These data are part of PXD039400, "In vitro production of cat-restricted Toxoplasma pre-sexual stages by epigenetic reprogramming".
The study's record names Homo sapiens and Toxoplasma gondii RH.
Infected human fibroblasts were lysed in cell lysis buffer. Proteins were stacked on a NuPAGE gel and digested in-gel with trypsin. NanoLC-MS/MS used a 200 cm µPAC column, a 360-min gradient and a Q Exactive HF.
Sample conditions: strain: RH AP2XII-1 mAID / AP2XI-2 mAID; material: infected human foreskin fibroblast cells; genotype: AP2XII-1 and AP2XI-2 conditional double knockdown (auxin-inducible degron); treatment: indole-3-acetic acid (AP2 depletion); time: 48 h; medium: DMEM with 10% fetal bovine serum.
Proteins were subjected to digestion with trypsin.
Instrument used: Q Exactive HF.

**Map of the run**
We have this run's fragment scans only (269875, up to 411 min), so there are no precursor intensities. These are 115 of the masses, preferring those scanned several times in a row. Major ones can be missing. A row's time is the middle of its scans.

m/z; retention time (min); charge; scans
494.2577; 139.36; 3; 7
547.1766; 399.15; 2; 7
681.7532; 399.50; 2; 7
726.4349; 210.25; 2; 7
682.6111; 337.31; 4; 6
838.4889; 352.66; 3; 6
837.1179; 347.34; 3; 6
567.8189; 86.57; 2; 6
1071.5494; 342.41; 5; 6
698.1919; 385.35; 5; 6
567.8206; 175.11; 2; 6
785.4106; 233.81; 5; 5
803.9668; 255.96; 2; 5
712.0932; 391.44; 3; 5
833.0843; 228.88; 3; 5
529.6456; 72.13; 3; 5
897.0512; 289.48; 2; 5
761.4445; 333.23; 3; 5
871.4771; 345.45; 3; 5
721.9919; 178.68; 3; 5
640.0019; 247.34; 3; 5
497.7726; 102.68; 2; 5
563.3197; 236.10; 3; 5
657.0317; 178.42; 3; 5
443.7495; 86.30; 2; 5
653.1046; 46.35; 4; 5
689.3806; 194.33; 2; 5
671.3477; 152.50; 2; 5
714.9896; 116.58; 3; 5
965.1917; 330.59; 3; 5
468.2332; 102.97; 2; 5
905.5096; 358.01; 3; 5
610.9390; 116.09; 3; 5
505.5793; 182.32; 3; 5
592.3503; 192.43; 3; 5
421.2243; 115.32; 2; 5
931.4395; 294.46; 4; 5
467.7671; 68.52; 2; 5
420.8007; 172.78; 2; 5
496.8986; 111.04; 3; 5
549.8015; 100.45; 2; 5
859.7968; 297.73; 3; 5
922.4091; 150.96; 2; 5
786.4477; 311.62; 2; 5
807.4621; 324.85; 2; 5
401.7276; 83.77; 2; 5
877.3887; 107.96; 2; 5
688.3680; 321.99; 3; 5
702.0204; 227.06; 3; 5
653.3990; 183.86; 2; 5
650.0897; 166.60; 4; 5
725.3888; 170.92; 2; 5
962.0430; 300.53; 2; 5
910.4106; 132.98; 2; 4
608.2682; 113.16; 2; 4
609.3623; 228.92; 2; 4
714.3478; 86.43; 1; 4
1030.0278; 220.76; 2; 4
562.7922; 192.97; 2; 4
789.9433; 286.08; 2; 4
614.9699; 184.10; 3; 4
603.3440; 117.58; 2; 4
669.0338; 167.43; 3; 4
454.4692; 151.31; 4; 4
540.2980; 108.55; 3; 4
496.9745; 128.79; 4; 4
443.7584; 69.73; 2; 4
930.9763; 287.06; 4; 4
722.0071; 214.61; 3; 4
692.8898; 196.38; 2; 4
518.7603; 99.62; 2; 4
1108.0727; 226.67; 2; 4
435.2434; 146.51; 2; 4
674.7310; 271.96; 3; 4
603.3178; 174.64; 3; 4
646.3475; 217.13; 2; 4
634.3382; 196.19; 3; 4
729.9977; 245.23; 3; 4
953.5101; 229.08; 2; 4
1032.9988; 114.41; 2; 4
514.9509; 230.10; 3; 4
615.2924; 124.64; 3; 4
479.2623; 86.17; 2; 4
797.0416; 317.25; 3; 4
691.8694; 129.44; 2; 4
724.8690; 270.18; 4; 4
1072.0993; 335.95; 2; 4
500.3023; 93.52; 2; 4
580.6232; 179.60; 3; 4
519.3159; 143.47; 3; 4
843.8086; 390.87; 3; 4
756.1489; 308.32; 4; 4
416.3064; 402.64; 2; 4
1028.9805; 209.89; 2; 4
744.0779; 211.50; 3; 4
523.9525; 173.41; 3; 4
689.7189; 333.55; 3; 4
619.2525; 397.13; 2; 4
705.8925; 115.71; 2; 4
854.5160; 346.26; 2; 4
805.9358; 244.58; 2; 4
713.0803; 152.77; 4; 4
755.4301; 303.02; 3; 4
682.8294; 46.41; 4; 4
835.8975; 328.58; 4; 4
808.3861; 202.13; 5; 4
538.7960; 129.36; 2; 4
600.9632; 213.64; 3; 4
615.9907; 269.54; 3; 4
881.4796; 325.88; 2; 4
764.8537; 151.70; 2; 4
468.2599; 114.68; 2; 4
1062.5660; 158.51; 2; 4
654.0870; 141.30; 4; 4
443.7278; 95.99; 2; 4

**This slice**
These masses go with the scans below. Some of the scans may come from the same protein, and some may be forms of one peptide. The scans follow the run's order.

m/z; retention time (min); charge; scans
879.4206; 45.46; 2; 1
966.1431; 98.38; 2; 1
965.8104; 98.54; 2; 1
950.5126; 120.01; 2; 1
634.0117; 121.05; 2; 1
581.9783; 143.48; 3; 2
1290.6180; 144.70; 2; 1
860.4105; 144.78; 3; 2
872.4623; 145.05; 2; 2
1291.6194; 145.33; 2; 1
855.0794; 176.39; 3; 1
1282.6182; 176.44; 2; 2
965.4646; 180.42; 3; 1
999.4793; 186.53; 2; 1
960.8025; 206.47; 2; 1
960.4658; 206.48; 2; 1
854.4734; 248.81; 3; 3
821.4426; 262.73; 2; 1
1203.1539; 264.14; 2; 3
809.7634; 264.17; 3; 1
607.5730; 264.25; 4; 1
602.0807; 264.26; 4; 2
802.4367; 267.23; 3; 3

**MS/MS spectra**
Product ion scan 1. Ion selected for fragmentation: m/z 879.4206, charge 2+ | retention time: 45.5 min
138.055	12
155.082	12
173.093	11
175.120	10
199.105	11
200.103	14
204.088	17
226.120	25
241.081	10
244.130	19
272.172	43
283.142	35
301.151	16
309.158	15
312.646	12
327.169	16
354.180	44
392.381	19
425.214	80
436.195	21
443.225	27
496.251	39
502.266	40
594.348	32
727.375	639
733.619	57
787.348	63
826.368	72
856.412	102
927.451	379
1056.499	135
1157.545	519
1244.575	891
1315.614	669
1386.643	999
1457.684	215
Sequence: GAATAAASTEAEPQTEPR [secure]
Protein: Cytoplasmic dynein intermediate chain (TGRH88_066130, A0A7J6JW87, Toxoplasma gondii)
Explained peaks: 155.082: internal-AT-H2O, 173.093: internal-AT, 175.120: y1, 200.103: b3, 226.120: internal-PQ, 244.130: internal-AAT, 272.172: y2, 283.142: b4-H2O, 301.151: b4, 309.158: internal-PQT-H2O, 327.169: internal-PQT, 354.180: b5-H2O, 425.214: b6-H2O, 443.225: b6, 496.251: b7-H2O, 502.266: y4, 727.375: y6, 856.412: y7, 927.451: y8, 1056.499: y9, 1157.545: y10, 1244.575: y11, 1315.614: y12, 1386.643: y13, 1457.684: y14

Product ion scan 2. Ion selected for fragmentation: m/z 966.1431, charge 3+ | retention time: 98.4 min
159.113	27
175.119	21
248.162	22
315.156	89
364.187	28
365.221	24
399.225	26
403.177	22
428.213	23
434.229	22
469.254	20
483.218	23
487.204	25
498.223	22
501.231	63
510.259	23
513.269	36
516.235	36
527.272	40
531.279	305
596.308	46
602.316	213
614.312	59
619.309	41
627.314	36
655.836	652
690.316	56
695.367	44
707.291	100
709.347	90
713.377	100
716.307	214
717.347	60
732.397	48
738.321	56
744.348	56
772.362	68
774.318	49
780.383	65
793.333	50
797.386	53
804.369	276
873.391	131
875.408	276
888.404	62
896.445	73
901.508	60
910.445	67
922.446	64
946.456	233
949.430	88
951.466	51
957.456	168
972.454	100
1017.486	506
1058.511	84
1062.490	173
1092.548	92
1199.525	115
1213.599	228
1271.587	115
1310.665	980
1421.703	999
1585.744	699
Sequence: SVQADIVVEEEKEEPPVAAASDAPGETK as its M+1 isotope [secure]
Protein: Cytoplasmic dynein intermediate chain (TGRH88_066130, A0A7J6JW87, Toxoplasma gondii)
Explained peaks: 159.113: a2, 248.162: y2, 365.221: internal-PPVA, 399.225: internal-ADIV, 428.213: internal-QADI, 434.229: y4, 483.218: b5-H2O, 487.204: internal-VEEE, 501.231: b5, 513.269: y5-H2O, 516.235: internal-EEEK, 531.279: y5, 596.308: b6-H2O, 602.316: y6, 614.312: b6, 655.836: y14++, 695.367: b7-H2O, 713.377: b7, 717.347: y7, 804.369: y8, 875.408: y9, 946.456: y10, 1017.486: y11, 1213.599: y13, 1310.665: y14, 1421.703: y15-H2O, 1585.744: b14

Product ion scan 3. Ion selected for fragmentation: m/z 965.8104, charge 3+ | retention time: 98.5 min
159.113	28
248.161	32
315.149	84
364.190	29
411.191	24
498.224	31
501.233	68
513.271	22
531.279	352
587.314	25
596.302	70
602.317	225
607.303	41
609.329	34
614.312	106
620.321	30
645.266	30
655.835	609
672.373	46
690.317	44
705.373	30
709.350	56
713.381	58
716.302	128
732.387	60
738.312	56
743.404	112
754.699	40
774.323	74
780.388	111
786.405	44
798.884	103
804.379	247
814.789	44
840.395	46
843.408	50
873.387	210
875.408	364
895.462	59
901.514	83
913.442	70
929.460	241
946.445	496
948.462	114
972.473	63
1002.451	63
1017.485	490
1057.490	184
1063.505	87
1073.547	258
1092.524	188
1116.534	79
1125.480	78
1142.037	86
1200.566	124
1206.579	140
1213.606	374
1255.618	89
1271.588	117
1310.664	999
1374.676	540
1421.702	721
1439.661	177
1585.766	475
Sequence: SVQADIVVEEEKEEPPVAAASDAPGETK [secure]
Protein: Cytoplasmic dynein intermediate chain (TGRH88_066130, A0A7J6JW87, Toxoplasma gondii)
Explained peaks: 159.113: a2, 248.161: y2, 501.233: b5, 513.271: y5-H2O, 531.279: y5, 596.302: b6-H2O, 602.317: y6, 607.303: y13++, 614.312: b6, 655.835: y14++, 713.381: b7, 804.379: y8, 840.395: y17-NH3++, 875.408: y9, 913.442: y18++, 946.445: y10, 1017.485: y11, 1116.534: y12, 1213.606: y13, 1255.618: y24++, 1310.664: y14, 1421.702: y15-H2O, 1439.661: b13-NH3, 1585.766: b14

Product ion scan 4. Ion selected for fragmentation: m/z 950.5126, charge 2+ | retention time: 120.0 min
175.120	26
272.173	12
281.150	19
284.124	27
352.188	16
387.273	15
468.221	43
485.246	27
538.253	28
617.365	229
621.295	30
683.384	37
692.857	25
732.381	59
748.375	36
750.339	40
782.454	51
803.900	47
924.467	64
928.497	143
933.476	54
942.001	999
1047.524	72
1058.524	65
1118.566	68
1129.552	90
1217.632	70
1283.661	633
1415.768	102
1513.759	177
Sequence: RAGAEVVVASVEDTEIVR [secure]
Protein: DJ-1 family protein (BN1205_031580, B9PZH8, Toxoplasma gondii)
Explained peaks: 175.120: y1, 387.273: y3, 468.221: b5-NH3, 485.246: b5, 617.365: y5, 683.384: b7, 692.857: b14++, 732.381: y6, 748.375: b15-H2O++, 782.454: b8, 942.001: precursor-NH3++, 1047.524: y9, 1118.566: y10, 1217.632: y11, 1283.661: b13, 1415.768: y13, 1513.759: b15

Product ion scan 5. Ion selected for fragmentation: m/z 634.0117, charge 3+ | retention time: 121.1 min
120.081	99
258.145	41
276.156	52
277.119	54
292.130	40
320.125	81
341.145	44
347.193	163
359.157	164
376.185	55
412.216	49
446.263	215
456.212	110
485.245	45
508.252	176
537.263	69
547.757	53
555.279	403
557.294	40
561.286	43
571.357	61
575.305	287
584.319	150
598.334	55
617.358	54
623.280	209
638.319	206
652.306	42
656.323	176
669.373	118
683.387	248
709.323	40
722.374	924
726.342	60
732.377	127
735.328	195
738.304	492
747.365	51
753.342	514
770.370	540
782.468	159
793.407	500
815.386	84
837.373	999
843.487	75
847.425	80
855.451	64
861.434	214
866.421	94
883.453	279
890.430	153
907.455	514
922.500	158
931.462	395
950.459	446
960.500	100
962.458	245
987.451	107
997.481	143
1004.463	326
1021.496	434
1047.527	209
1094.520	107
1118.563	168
Same neutral mass as scan 4, at another charge. Recurring here: scan 4's b5, b7, y5, y6, y9 and y10.
Sequence: RAGAEVVVASVEDTEIVR [probable]
Protein: DJ-1 family protein (BN1205_031580, B9PZH8, Toxoplasma gondii)
Explained peaks: 485.245: b5, 584.319: b6, 617.358: y5, 683.387: b7, 732.377: y6, 861.434: y7, 922.500: b10-H2O, 960.500: y8, 1047.527: y9, 1118.563: y10

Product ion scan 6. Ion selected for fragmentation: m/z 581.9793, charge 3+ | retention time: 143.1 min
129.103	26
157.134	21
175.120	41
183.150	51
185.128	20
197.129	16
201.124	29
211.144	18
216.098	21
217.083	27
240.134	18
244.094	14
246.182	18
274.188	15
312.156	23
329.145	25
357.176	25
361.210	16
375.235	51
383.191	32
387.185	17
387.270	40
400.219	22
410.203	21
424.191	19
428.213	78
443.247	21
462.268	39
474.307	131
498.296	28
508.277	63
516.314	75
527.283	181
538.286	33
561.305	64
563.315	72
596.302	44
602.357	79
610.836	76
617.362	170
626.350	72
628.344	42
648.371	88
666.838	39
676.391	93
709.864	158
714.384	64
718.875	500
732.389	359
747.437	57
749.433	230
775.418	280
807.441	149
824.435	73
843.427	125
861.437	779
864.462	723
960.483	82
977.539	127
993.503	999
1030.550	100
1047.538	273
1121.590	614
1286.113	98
Relative to scan 4, the neutral mass is about 156.09 Da lighter. Recurring here: that scan's y1, y3, y5, y6 and y9. Shifted by that mass: that scan's b5 to 329.145 (b4 here), b7 to 527.283 (b6 here), b8 to 626.350 (b7 here).
Sequence: AGAEVVVASVEDTEIVR [secure]
Protein: DJ-1 family protein (BN1205_031580, B9PZH8, Toxoplasma gondii)
Explained peaks: 175.120: y1, 274.188: y2, 329.145: b4, 357.176: internal-GAEV, 387.185: internal-ASVE, 387.270: y3, 400.219: a5, 410.203: b5-H2O, 428.213: b5, 443.247: internal-TEIV, 516.314: y4, 527.283: b6, 617.362: y5, 626.350: b7, 714.384: y6-H2O, 732.389: y6, 843.427: y7-H2O, 861.437: y7, 1047.538: y9
Likely interfering peptide: VPLSEVKEDFQVSLR (3+), giving 197.129: b2, 375.235: y3, 474.307: y4, 749.433: y6, 864.462: y7, 993.503: y8, 1121.590: y9

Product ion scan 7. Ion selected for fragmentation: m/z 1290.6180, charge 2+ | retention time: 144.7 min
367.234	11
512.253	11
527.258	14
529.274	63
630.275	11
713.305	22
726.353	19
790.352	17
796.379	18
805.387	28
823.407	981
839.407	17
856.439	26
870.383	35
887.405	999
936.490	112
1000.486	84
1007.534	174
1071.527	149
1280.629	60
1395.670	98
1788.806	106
Sequence: LISAVENETYDC[+57.0215]IAIPGGM[+15.9949]PGAER as its M+1 isotope [probable]
Protein: DJ-1 family protein (BN1205_031580, B9PZH8, Toxoplasma gondii)
Explained peaks: 367.234: b4-H2O, 529.274: y5, 726.353: y8-CH4SO, 790.352: y8, 823.407: y9-CH4SO, 839.407: b8-NH3, 856.439: b8, 870.383: y9-NH3, 887.405: y9, 936.490: y10-CH4SO, 1000.486: y10, 1007.534: y11-CH4SO, 1071.527: y11, 1395.670: y14-CH4SO

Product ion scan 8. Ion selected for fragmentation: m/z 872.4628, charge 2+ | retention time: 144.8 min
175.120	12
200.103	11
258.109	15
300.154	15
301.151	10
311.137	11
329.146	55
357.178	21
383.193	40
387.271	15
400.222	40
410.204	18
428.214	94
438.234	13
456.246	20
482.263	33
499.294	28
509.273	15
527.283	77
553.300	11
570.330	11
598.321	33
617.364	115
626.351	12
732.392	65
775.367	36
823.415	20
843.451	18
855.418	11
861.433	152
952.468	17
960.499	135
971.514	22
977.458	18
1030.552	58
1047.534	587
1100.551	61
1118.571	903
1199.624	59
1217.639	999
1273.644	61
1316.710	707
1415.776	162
The same neutral mass as scan 6, at another charge, but 2 min later. Shared peaks include that scan's b6, b7, y1, y3, y5, y6, y7 and y9.
Sequence: AGAEVVVASVEDTEIVR [secure]
Protein: DJ-1 family protein (BN1205_031580, B9PZH8, Toxoplasma gondii)
Explained peaks: 175.120: y1, 200.103: b3, 258.109: internal-GAE, 300.154: internal-AEV, 301.151: a4, 311.137: b4-H2O, 329.146: b4, 357.178: internal-GAEV, 387.271: y3, 400.222: a5, 410.204: b5-H2O, 428.214: b5, 499.294: y4-NH3, 509.273: b6-H2O, 527.283: b6, 617.364: y5, 626.351: b7, 732.392: y6, 861.433: y7, 960.499: y8, 1047.534: y9, 1100.551: y10-H2O, 1118.571: y10, 1199.624: y11-H2O, 1217.639: y11, 1316.710: y12, 1415.776: y13

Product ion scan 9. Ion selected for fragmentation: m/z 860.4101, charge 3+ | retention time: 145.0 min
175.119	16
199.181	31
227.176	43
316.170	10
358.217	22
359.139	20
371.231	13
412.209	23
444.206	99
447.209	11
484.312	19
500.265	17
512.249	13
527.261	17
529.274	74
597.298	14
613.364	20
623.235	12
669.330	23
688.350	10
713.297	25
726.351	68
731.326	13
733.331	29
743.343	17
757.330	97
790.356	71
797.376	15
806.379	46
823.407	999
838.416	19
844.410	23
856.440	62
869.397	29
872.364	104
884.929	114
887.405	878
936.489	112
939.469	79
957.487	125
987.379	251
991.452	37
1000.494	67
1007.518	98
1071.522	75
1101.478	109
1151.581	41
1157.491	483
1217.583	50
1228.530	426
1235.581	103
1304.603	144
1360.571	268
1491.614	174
Sequence: LISAVENETYDC[+57.0215]IAIPGGM[+15.9949]PGAER [secure]
Protein: DJ-1 family protein (BN1205_031580, B9PZH8, Toxoplasma gondii)
Explained peaks: 175.119: y1, 199.181: a2, 227.176: b2, 359.139: internal-PGGM[+15.9949], 371.231: internal-ISAV, 412.209: y9-CH4SO++, 444.206: y9++, 484.312: b5, 512.249: y5-NH3, 527.261: y11-H2O++, 529.274: y5, 613.364: b6, 669.330: y7-CH4SO, 726.351: y8-CH4SO, 733.331: y7, 790.356: y8, 823.407: y9-CH4SO, 856.440: b8, 869.397: y9-H2O, 887.405: y9, 936.489: y10-CH4SO, 939.469: b9-H2O, 957.487: b9, 1000.494: y10, 1071.522: y11, 1217.583: b11-H2O, 1235.581: b11
Likely interfering peptide: LLMMAGIDDC[+57.0215]YTSAR (2+), giving 358.217: b3, 597.298: y5, 757.330: y6, 872.364: y7, 987.379: y8, 1157.491: y10, 1228.530: y11

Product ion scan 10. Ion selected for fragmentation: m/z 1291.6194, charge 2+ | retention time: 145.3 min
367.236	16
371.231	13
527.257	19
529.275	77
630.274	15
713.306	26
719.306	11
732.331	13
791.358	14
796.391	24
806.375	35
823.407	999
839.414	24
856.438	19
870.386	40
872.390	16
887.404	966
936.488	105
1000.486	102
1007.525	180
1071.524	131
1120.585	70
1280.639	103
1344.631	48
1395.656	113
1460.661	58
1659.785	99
Sequence: LISAVENETYDC[+57.0215]IAIPGGM[+15.9949]PGAER as its M+3 isotope [favoured] or LISAVENETYDC[+57.0215]IAIP[+15.9949]GGMPGAER as its M+3 isotope [outside chance]
The site of the modification is ambiguous.
Protein: DJ-1 family protein (BN1205_031580, B9PZH8, Toxoplasma gondii)
Explained peaks, assuming the first: 367.236: b4-H2O, 371.231: internal-ISAV, 529.275: y5, 823.407: y9-CH4SO, 839.414: b8-NH3, 856.438: b8, 870.386: y9-NH3, 887.404: y9, 936.488: y10-CH4SO, 1000.486: y10, 1007.525: y11-CH4SO, 1071.524: y11, 1280.639: y13-CH4SO, 1344.631: y13, 1659.785: y16-CH4SO

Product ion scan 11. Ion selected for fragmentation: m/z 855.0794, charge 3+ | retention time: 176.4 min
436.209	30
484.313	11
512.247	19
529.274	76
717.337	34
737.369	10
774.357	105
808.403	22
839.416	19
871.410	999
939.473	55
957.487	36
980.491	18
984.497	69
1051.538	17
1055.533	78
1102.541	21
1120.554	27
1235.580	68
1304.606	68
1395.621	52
Compared with scan 9, this peptide measures about 15.99 Da lighter. The peaks in common include scan 9's b5, b9, b11 and y5. Shifted by that mass, divided by the ion's charge: scan 9's y7 to 717.337, y8 to 774.357, y9 to 871.410, y9++ to 436.209, y10 to 984.497.
Sequence: LISAVENETYDC[+57.0215]IAIPGGMPGAER [probable]
Protein: DJ-1 family protein (BN1205_031580, B9PZH8, Toxoplasma gondii)
Explained peaks: 436.209: y9++, 484.313: b5, 512.247: y5-NH3, 529.274: y5, 717.337: y7, 774.357: y8, 839.416: b8-NH3, 871.410: y9, 939.473: b9-H2O, 957.487: b9, 984.497: y10, 1055.533: y11, 1102.541: b10-H2O, 1120.554: b10, 1235.580: b11, 1395.621: b12

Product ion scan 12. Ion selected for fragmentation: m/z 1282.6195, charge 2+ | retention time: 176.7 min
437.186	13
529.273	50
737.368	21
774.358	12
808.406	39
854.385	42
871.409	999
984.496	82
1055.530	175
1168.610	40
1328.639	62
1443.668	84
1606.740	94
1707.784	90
Sequence: LISAVENETYDC[+57.0215]IAIPGGMPGAER as its M+1 isotope [probable]
Protein: DJ-1 family protein (BN1205_031580, B9PZH8, Toxoplasma gondii)
Explained peaks: 529.273: y5, 774.358: y8, 854.385: y16++, 871.409: y9, 984.496: y10, 1055.530: y11, 1168.610: y12, 1328.639: y13, 1443.668: y14, 1606.740: y15, 1707.784: y16

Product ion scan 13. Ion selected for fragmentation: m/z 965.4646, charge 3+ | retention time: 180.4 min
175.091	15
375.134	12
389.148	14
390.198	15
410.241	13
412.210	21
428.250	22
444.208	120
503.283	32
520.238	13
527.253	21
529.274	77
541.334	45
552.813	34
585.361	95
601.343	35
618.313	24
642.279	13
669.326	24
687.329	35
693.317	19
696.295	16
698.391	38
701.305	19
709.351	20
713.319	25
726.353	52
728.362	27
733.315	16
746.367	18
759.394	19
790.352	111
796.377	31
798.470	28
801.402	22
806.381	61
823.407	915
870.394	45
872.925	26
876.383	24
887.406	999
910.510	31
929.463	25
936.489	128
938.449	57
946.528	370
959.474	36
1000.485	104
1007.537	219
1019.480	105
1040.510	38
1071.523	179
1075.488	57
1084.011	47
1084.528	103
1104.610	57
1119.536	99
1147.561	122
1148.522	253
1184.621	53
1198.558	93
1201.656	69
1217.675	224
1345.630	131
Sequence: ADKLISAVENETYDC[+57.0215]IAIPGGM[+15.9949]PGAER as its M+1 isotope [probable]
Protein: DJ-1 family protein (BN1205_031580, B9PZH8, Toxoplasma gondii)
Explained peaks: 389.148: internal-DC[+57.0215]I, 410.241: b4-H2O, 412.210: y9-CH4SO++, 428.250: b4, 444.208: y9++, 529.274: y5, 541.334: b5, 709.351: b13-NH3++, 726.353: y8-CH4SO, 790.352: y8, 798.470: b8, 823.407: y9-CH4SO, 887.406: y9, 936.489: y10-CH4SO, 938.449: b17-H2O++, 1000.485: y10, 1071.523: y11, 1184.621: y12, 1345.630: y25-NH3++

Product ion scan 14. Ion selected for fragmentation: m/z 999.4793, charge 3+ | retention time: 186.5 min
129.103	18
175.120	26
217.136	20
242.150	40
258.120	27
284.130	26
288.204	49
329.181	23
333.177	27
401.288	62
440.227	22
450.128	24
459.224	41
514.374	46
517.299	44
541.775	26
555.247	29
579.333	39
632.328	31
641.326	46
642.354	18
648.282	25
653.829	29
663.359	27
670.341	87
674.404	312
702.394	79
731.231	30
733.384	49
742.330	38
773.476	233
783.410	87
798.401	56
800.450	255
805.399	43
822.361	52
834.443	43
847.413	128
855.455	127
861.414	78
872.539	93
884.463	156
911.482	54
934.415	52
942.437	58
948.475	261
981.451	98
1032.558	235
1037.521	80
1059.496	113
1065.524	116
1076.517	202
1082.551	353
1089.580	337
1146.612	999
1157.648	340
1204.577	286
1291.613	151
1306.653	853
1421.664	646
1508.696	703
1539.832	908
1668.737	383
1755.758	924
Sequence: LLGQEELQGNPFVDYSGAQTNTDALGEK as its M+2 isotope [favoured] or LLGQEELQGN[+0.9840]PFVDYSGAQTNTDALGEK as its M+1 isotope [outside chance]
Deamidation and a 13C precursor both add about 1 Da.
Protein: Cytoplasmic dynein intermediate chain (TGRH88_066130, A0A7J6JW87, Toxoplasma gondii)
Explained peaks, assuming the first: 129.103: y1-H2O, 333.177: y3, 517.299: y5, 632.328: y6, 670.341: b6, 733.384: y7, 783.410: b7, 847.413: y8, 911.482: b8, 948.475: y9, 1059.496: y10-NH3, 1065.524: b10-NH3, 1076.517: y10, 1082.551: b10, 1204.577: y12, 1291.613: y13

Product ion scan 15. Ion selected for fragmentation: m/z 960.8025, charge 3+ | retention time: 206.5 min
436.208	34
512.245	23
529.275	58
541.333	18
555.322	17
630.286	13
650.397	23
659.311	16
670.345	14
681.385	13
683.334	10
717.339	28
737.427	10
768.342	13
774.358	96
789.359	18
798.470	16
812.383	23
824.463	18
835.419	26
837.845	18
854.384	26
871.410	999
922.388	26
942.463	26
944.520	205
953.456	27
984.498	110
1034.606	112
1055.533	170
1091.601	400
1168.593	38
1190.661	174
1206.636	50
Sequence: ADKLISAVENETYDC[+57.0215]IAIPGGMPGAER as its M+3 isotope [probable]
Protein: DJ-1 family protein (BN1205_031580, B9PZH8, Toxoplasma gondii)
Explained peaks: 436.208: y9++, 512.245: y5-NH3, 529.275: y5, 541.333: b5, 681.385: b7-H2O, 717.339: y7, 774.358: y8, 798.470: b8, 854.384: y16++, 871.410: y9, 984.498: y10, 1055.533: y11, 1168.593: y12

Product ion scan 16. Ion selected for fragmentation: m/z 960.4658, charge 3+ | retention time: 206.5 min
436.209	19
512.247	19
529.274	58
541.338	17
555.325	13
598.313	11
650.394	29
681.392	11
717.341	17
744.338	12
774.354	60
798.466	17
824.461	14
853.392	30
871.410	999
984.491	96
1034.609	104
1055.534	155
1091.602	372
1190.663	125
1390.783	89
Sequence: ADKLISAVENETYDC[+57.0215]IAIPGGMPGAER as its M+2 isotope [favoured] or ADKLISAVEN[+0.9840]ETYDC[+57.0215]IAIPGGMPGAER as its M+1 isotope [outside chance]
Deamidation and a 13C precursor both add about 1 Da.
Protein: DJ-1 family protein (BN1205_031580, B9PZH8, Toxoplasma gondii)
Explained peaks, assuming the first: 436.209: y9++, 512.247: y5-NH3, 529.274: y5, 541.338: b5, 681.392: b7-H2O, 717.341: y7, 774.354: y8, 798.466: b8, 853.392: y9-H2O, 871.410: y9, 984.491: y10, 1055.534: y11

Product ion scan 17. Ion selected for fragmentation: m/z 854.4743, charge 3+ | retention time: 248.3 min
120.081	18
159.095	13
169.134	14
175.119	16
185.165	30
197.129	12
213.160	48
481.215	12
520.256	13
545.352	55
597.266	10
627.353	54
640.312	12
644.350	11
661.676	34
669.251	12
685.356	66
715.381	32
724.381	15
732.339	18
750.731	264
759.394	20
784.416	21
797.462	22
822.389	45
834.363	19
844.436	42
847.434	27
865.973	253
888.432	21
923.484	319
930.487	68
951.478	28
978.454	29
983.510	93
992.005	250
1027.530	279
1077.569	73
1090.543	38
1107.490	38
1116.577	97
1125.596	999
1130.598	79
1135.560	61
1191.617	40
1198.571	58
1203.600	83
Sequence: VLVPVAHDSEEIEAVSIIDTLRR [probable]
Protein: DJ-1 family protein (BN1205_031580, B9PZH8, Toxoplasma gondii)
Explained peaks: 169.134: internal-VP-CO, 175.119: y1, 185.165: a2, 197.129: internal-VP, 213.160: b2, 520.256: internal-PVAHD, 545.352: y4, 750.731: y20+++, 865.973: y15++, 923.484: y16++, 983.510: y17-NH3++, 992.005: y17++, 1027.530: y18++, 1116.577: y20-H2O++, 1125.596: y20++

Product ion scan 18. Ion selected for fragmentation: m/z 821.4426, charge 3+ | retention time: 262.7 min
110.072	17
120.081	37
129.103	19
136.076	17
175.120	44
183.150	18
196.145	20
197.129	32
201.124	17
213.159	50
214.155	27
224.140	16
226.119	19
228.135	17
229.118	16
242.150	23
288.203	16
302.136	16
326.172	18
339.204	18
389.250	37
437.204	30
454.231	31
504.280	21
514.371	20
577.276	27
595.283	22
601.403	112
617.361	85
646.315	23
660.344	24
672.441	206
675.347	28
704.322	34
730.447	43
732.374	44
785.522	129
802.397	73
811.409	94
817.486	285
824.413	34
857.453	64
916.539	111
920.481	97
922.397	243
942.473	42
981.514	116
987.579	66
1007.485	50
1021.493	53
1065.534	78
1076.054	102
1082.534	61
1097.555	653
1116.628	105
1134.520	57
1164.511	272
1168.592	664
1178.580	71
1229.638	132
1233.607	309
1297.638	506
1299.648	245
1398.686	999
Relative to scan 17, this peptide measures about 99.10 Da lighter. Shared peaks include scan 17's b2 and y1. Shifted by that mass, divided by the ion's charge: that scan's y17++ to 942.473 (y16++ here), y20++ to 1076.054 (y19++ here).
Sequence: VLVPVAH[+57.0215]DSEEIEAVSIIDTLR [uncertain]
Protein: DJ-1 family protein (BN1205_031580, B9PZH8, Toxoplasma gondii), if the peptide is right
Explained peaks: 110.072: imm(H), 175.120: y1, 213.159: b2, 288.203: y2, 389.250: y3, 504.280: y4, 617.361: y5, 730.447: y6, 817.486: y7, 916.539: y8, 942.473: y16++, 987.579: y9, 1076.054: y19++, 1116.628: y10, 1233.607: b11

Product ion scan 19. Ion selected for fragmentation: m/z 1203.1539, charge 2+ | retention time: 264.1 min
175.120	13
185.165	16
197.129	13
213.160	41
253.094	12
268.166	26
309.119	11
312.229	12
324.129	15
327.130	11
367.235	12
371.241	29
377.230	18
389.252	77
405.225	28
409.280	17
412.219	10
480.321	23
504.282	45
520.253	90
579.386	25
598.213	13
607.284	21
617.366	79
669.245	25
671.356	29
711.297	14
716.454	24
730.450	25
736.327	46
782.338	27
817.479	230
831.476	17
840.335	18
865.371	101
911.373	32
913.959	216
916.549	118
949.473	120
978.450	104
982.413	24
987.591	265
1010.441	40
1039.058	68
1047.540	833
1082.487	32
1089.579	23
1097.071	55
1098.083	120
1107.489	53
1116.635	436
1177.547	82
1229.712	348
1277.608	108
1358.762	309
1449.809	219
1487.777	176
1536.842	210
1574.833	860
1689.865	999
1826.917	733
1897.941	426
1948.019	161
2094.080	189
Against scan 17, this peptide measures about 156.11 Da lighter. Recurring here: scan 17's b2 and y1. Shifted by that mass, divided by the ion's charge: scan 17's y4 to 389.252 (y3 here), y17++ to 913.959 (y16++ here), y18++ to 949.473 (y17++ here).
Sequence: VLVPVAHDSEEIEAVSIIDTLR [secure]
Protein: DJ-1 family protein (BN1205_031580, B9PZH8, Toxoplasma gondii)
Explained peaks: 175.120: y1, 185.165: a2, 197.129: internal-VP, 213.160: b2, 253.094: internal-HD, 268.166: internal-PVA, 312.229: b3, 324.129: internal-AHD, 367.235: internal-VPVA, 371.241: y3-H2O, 389.252: y3, 405.225: internal-PVAH, 409.280: b4, 504.282: y4, 520.253: internal-PVAHD, 579.386: b6, 607.284: internal-PVAHDS, 617.366: y5, 671.356: y12-NH3++, 716.454: b7, 730.450: y6, 817.479: y7, 831.476: b8, 913.959: y16++, 916.549: y8, 949.473: y17++, 987.591: y9, 1047.540: b10, 1097.071: y20++, 1116.635: y10, 1229.712: y11, 1358.762: y12, 1487.777: y13, 1574.833: y14, 1689.865: y15, 1826.917: y16, 1897.941: y17, 2094.080: y19

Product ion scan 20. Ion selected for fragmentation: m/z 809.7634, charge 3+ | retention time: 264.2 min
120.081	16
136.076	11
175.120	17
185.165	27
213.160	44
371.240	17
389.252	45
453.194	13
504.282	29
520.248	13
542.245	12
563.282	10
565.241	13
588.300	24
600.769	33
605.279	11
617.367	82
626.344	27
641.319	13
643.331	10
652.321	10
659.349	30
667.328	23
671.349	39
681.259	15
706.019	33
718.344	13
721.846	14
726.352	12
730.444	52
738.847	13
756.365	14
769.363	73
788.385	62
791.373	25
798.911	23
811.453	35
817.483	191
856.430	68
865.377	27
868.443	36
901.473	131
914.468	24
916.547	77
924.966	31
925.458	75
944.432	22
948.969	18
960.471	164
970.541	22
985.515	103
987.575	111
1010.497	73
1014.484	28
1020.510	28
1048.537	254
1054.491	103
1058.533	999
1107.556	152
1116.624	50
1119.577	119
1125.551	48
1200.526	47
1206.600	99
Relative to scan 19, the neutral mass is about 21.98 Da heavier. Recurring here: that scan's y3, y4, y5, y6, y7, y8, y9 and y10. Moved by the same mass, divided by the ion's charge: scan 19's y16++ to 924.966, y17++ to 960.471.
Sequence: VLVPVAHDSEEIEAVSIIDTLR plus a sodium ion in place of a proton (+21.982 Da), site not determined [probable]
Protein: DJ-1 family protein (BN1205_031580, B9PZH8, Toxoplasma gondii)
Explained peaks: 175.120: y1, 185.165: a2, 213.160: b2, 371.240: y3-H2O, 389.252: y3, 504.282: y4, 617.367: y5, 706.019: y19+++, 730.444: y6, 756.365: b14++, 798.911: y14++, 817.483: y7, 856.430: y15++, 916.547: y8, 924.966: y16++, 960.471: y17++, 970.541: y9-NH3, 987.575: y9, 1058.533: y19++, 1116.624: y10

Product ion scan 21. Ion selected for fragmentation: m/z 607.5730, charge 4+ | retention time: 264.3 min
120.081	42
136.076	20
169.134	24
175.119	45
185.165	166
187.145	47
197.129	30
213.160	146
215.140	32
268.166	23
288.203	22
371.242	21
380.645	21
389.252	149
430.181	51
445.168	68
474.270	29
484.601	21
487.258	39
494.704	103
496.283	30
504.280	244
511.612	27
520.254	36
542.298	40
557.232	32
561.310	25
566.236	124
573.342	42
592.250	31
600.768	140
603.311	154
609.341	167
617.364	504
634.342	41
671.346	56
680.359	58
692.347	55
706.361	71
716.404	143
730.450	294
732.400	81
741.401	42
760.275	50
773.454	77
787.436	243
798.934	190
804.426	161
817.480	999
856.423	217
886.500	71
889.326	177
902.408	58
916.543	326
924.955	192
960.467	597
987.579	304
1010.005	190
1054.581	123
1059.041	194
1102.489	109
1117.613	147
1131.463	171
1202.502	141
Same neutral mass as scan 20, in a different charge state and at about the same time. A modification may sit on another residue here, which would move the fragments between the two sites. Shared peaks include scan 20's y5, y6, y7, y8, y9, y15++, y16++ and y17++.
Sequence: VLVPVAHDSEEIEAVSIIDTLR + a sodium ion in place of a proton (+21.982 Da) (site open) [probable]
Protein: DJ-1 family protein (BN1205_031580, B9PZH8, Toxoplasma gondii)
Explained peaks: 169.134: internal-VP-CO, 175.119: y1, 185.165: a2, 187.145: internal-TL-CO, 197.129: internal-VP, 213.160: b2, 215.140: internal-TL, 268.166: internal-PVA, 288.203: y2, 371.242: y3-H2O, 389.252: y3, 487.258: y4-NH3, 504.280: y4, 617.364: y5, 730.450: y6, 817.480: y7, 856.423: y15++, 916.543: y8, 924.955: y16++, 960.467: y17++, 987.579: y9, 1010.005: y18++

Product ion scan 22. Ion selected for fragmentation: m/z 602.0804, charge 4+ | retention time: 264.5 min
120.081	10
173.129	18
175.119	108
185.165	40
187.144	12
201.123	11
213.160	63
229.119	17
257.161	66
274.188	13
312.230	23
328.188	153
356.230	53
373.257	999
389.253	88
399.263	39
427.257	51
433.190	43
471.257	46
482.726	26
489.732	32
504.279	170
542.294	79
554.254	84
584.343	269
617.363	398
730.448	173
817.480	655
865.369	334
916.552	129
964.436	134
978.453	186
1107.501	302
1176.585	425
Same neutral mass as scan 19, at another charge and at about the same time. The peaks in common include scan 19's b3, y1, y3, y4, y5, y6, y7 and y8.
Sequence: VLVPVAHDSEEIEAVSIIDTLR [probable]
Protein: DJ-1 family protein (BN1205_031580, B9PZH8, Toxoplasma gondii)
Explained peaks: 173.129: internal-SI-CO, 175.119: y1, 185.165: a2, 201.123: internal-SI, 213.160: b2, 229.119: internal-ID, 312.230: b3, 389.253: y3, 504.279: y4, 617.363: y5, 730.448: y6, 817.480: y7, 916.552: y8, 1176.585: b11

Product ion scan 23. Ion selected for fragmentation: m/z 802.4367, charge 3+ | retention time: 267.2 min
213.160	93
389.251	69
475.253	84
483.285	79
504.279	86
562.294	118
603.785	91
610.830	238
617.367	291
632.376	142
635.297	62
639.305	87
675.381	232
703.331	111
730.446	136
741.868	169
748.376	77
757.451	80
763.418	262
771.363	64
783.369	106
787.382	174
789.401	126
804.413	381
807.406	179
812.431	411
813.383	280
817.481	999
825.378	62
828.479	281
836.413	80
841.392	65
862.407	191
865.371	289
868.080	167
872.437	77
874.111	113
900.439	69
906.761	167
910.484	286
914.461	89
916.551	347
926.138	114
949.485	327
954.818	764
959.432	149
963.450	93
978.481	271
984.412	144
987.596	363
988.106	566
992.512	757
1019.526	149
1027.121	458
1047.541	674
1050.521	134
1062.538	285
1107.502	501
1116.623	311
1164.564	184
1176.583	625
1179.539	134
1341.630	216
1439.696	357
The same neutral mass as scan 22, at another charge, but 3 min later. The peaks in common include that scan's b2, b11, y3, y4, y5, y6, y7 and y8.
Sequence: VLVPVAHDSEEIEAVSIIDTLR [secure]
Protein: DJ-1 family protein (BN1205_031580, B9PZH8, Toxoplasma gondii)
Explained peaks: 213.160: b2, 389.251: y3, 504.279: y4, 617.367: y5, 730.446: y6, 817.481: y7, 836.413: y15-H2O++, 916.551: y8, 949.485: y17++, 987.596: y9, 1047.541: b10, 1116.623: y10, 1176.583: b11

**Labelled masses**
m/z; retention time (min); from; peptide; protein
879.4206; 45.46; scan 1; GAATAAASTEAEPQTEPR; Cytoplasmic dynein intermediate chain (A0A7J6JW87)
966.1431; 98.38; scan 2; SVQADIVVEEEKEEPPVAAASDAPGETK as its M+1 isotope; Cytoplasmic dynein intermediate chain (A0A7J6JW87)
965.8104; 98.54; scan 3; SVQADIVVEEEKEEPPVAAASDAPGETK; Cytoplasmic dynein intermediate chain (A0A7J6JW87)
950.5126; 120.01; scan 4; RAGAEVVVASVEDTEIVR; DJ-1 family protein (B9PZH8)
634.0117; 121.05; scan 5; RAGAEVVVASVEDTEIVR; DJ-1 family protein (B9PZH8)
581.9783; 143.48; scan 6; AGAEVVVASVEDTEIVR; DJ-1 family protein (B9PZH8)
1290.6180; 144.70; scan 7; LISAVENETYDC[+57.0215]IAIPGGM[+15.9949]PGAER as its M+1 isotope; DJ-1 family protein (B9PZH8)
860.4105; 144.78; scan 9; LISAVENETYDC[+57.0215]IAIPGGM[+15.9949]PGAER; DJ-1 family protein (B9PZH8)
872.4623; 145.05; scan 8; AGAEVVVASVEDTEIVR; DJ-1 family protein (B9PZH8)
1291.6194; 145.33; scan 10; LISAVENETYDC[+57.0215]IAIPGGM[+15.9949]PGAER as its M+3 isotope (site uncertain); DJ-1 family protein (B9PZH8)
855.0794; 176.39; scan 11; LISAVENETYDC[+57.0215]IAIPGGMPGAER; DJ-1 family protein (B9PZH8)
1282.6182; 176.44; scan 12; LISAVENETYDC[+57.0215]IAIPGGMPGAER as its M+1 isotope; DJ-1 family protein (B9PZH8)
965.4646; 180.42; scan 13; ADKLISAVENETYDC[+57.0215]IAIPGGM[+15.9949]PGAER as its M+1 isotope; DJ-1 family protein (B9PZH8)
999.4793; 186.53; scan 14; LLGQEELQGNPFVDYSGAQTNTDALGEK as its M+2 isotope (uncertain); Cytoplasmic dynein intermediate chain (A0A7J6JW87)
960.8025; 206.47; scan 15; ADKLISAVENETYDC[+57.0215]IAIPGGMPGAER as its M+3 isotope; DJ-1 family protein (B9PZH8)
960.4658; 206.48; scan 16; ADKLISAVENETYDC[+57.0215]IAIPGGMPGAER as its M+2 isotope (uncertain); DJ-1 family protein (B9PZH8)
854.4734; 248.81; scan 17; VLVPVAHDSEEIEAVSIIDTLRR; DJ-1 family protein (B9PZH8)
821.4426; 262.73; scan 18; VLVPVAH[+57.0215]DSEEIEAVSIIDTLR (uncertain); DJ-1 family protein (B9PZH8), if the peptide is right
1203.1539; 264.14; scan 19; VLVPVAHDSEEIEAVSIIDTLR; DJ-1 family protein (B9PZH8)
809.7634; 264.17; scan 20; VLVPVAHDSEEIEAVSIIDTLR + a sodium ion in place of a proton (+21.982 Da) (site open); DJ-1 family protein (B9PZH8)
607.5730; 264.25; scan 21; VLVPVAHDSEEIEAVSIIDTLR + a sodium ion in place of a proton (+21.982 Da) (site open); DJ-1 family protein (B9PZH8)
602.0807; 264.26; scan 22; VLVPVAHDSEEIEAVSIIDTLR; DJ-1 family protein (B9PZH8)
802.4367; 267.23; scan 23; VLVPVAHDSEEIEAVSIIDTLR; DJ-1 family protein (B9PZH8)

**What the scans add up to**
- Scans 1, 2, 3 and 14: 3 peptides of Cytoplasmic dynein intermediate chain (TGRH88_066130, A0A7J6JW87, Toxoplasma gondii). These scans cover residues 166-193, 208-225 and 265-292 of its 678 residues.
- Scans 4, 5, 6, 7, 8, 9, 10, 11, 12, 13, 15, 16, 17, 19, 20, 21, 22 and 23: 6 peptides of DJ-1 family protein (BN1205_031580, B9PZH8, Toxoplasma gondii). These scans cover residues 76-115 and 124-150 of its 256 residues. Scan 18 may belong here too.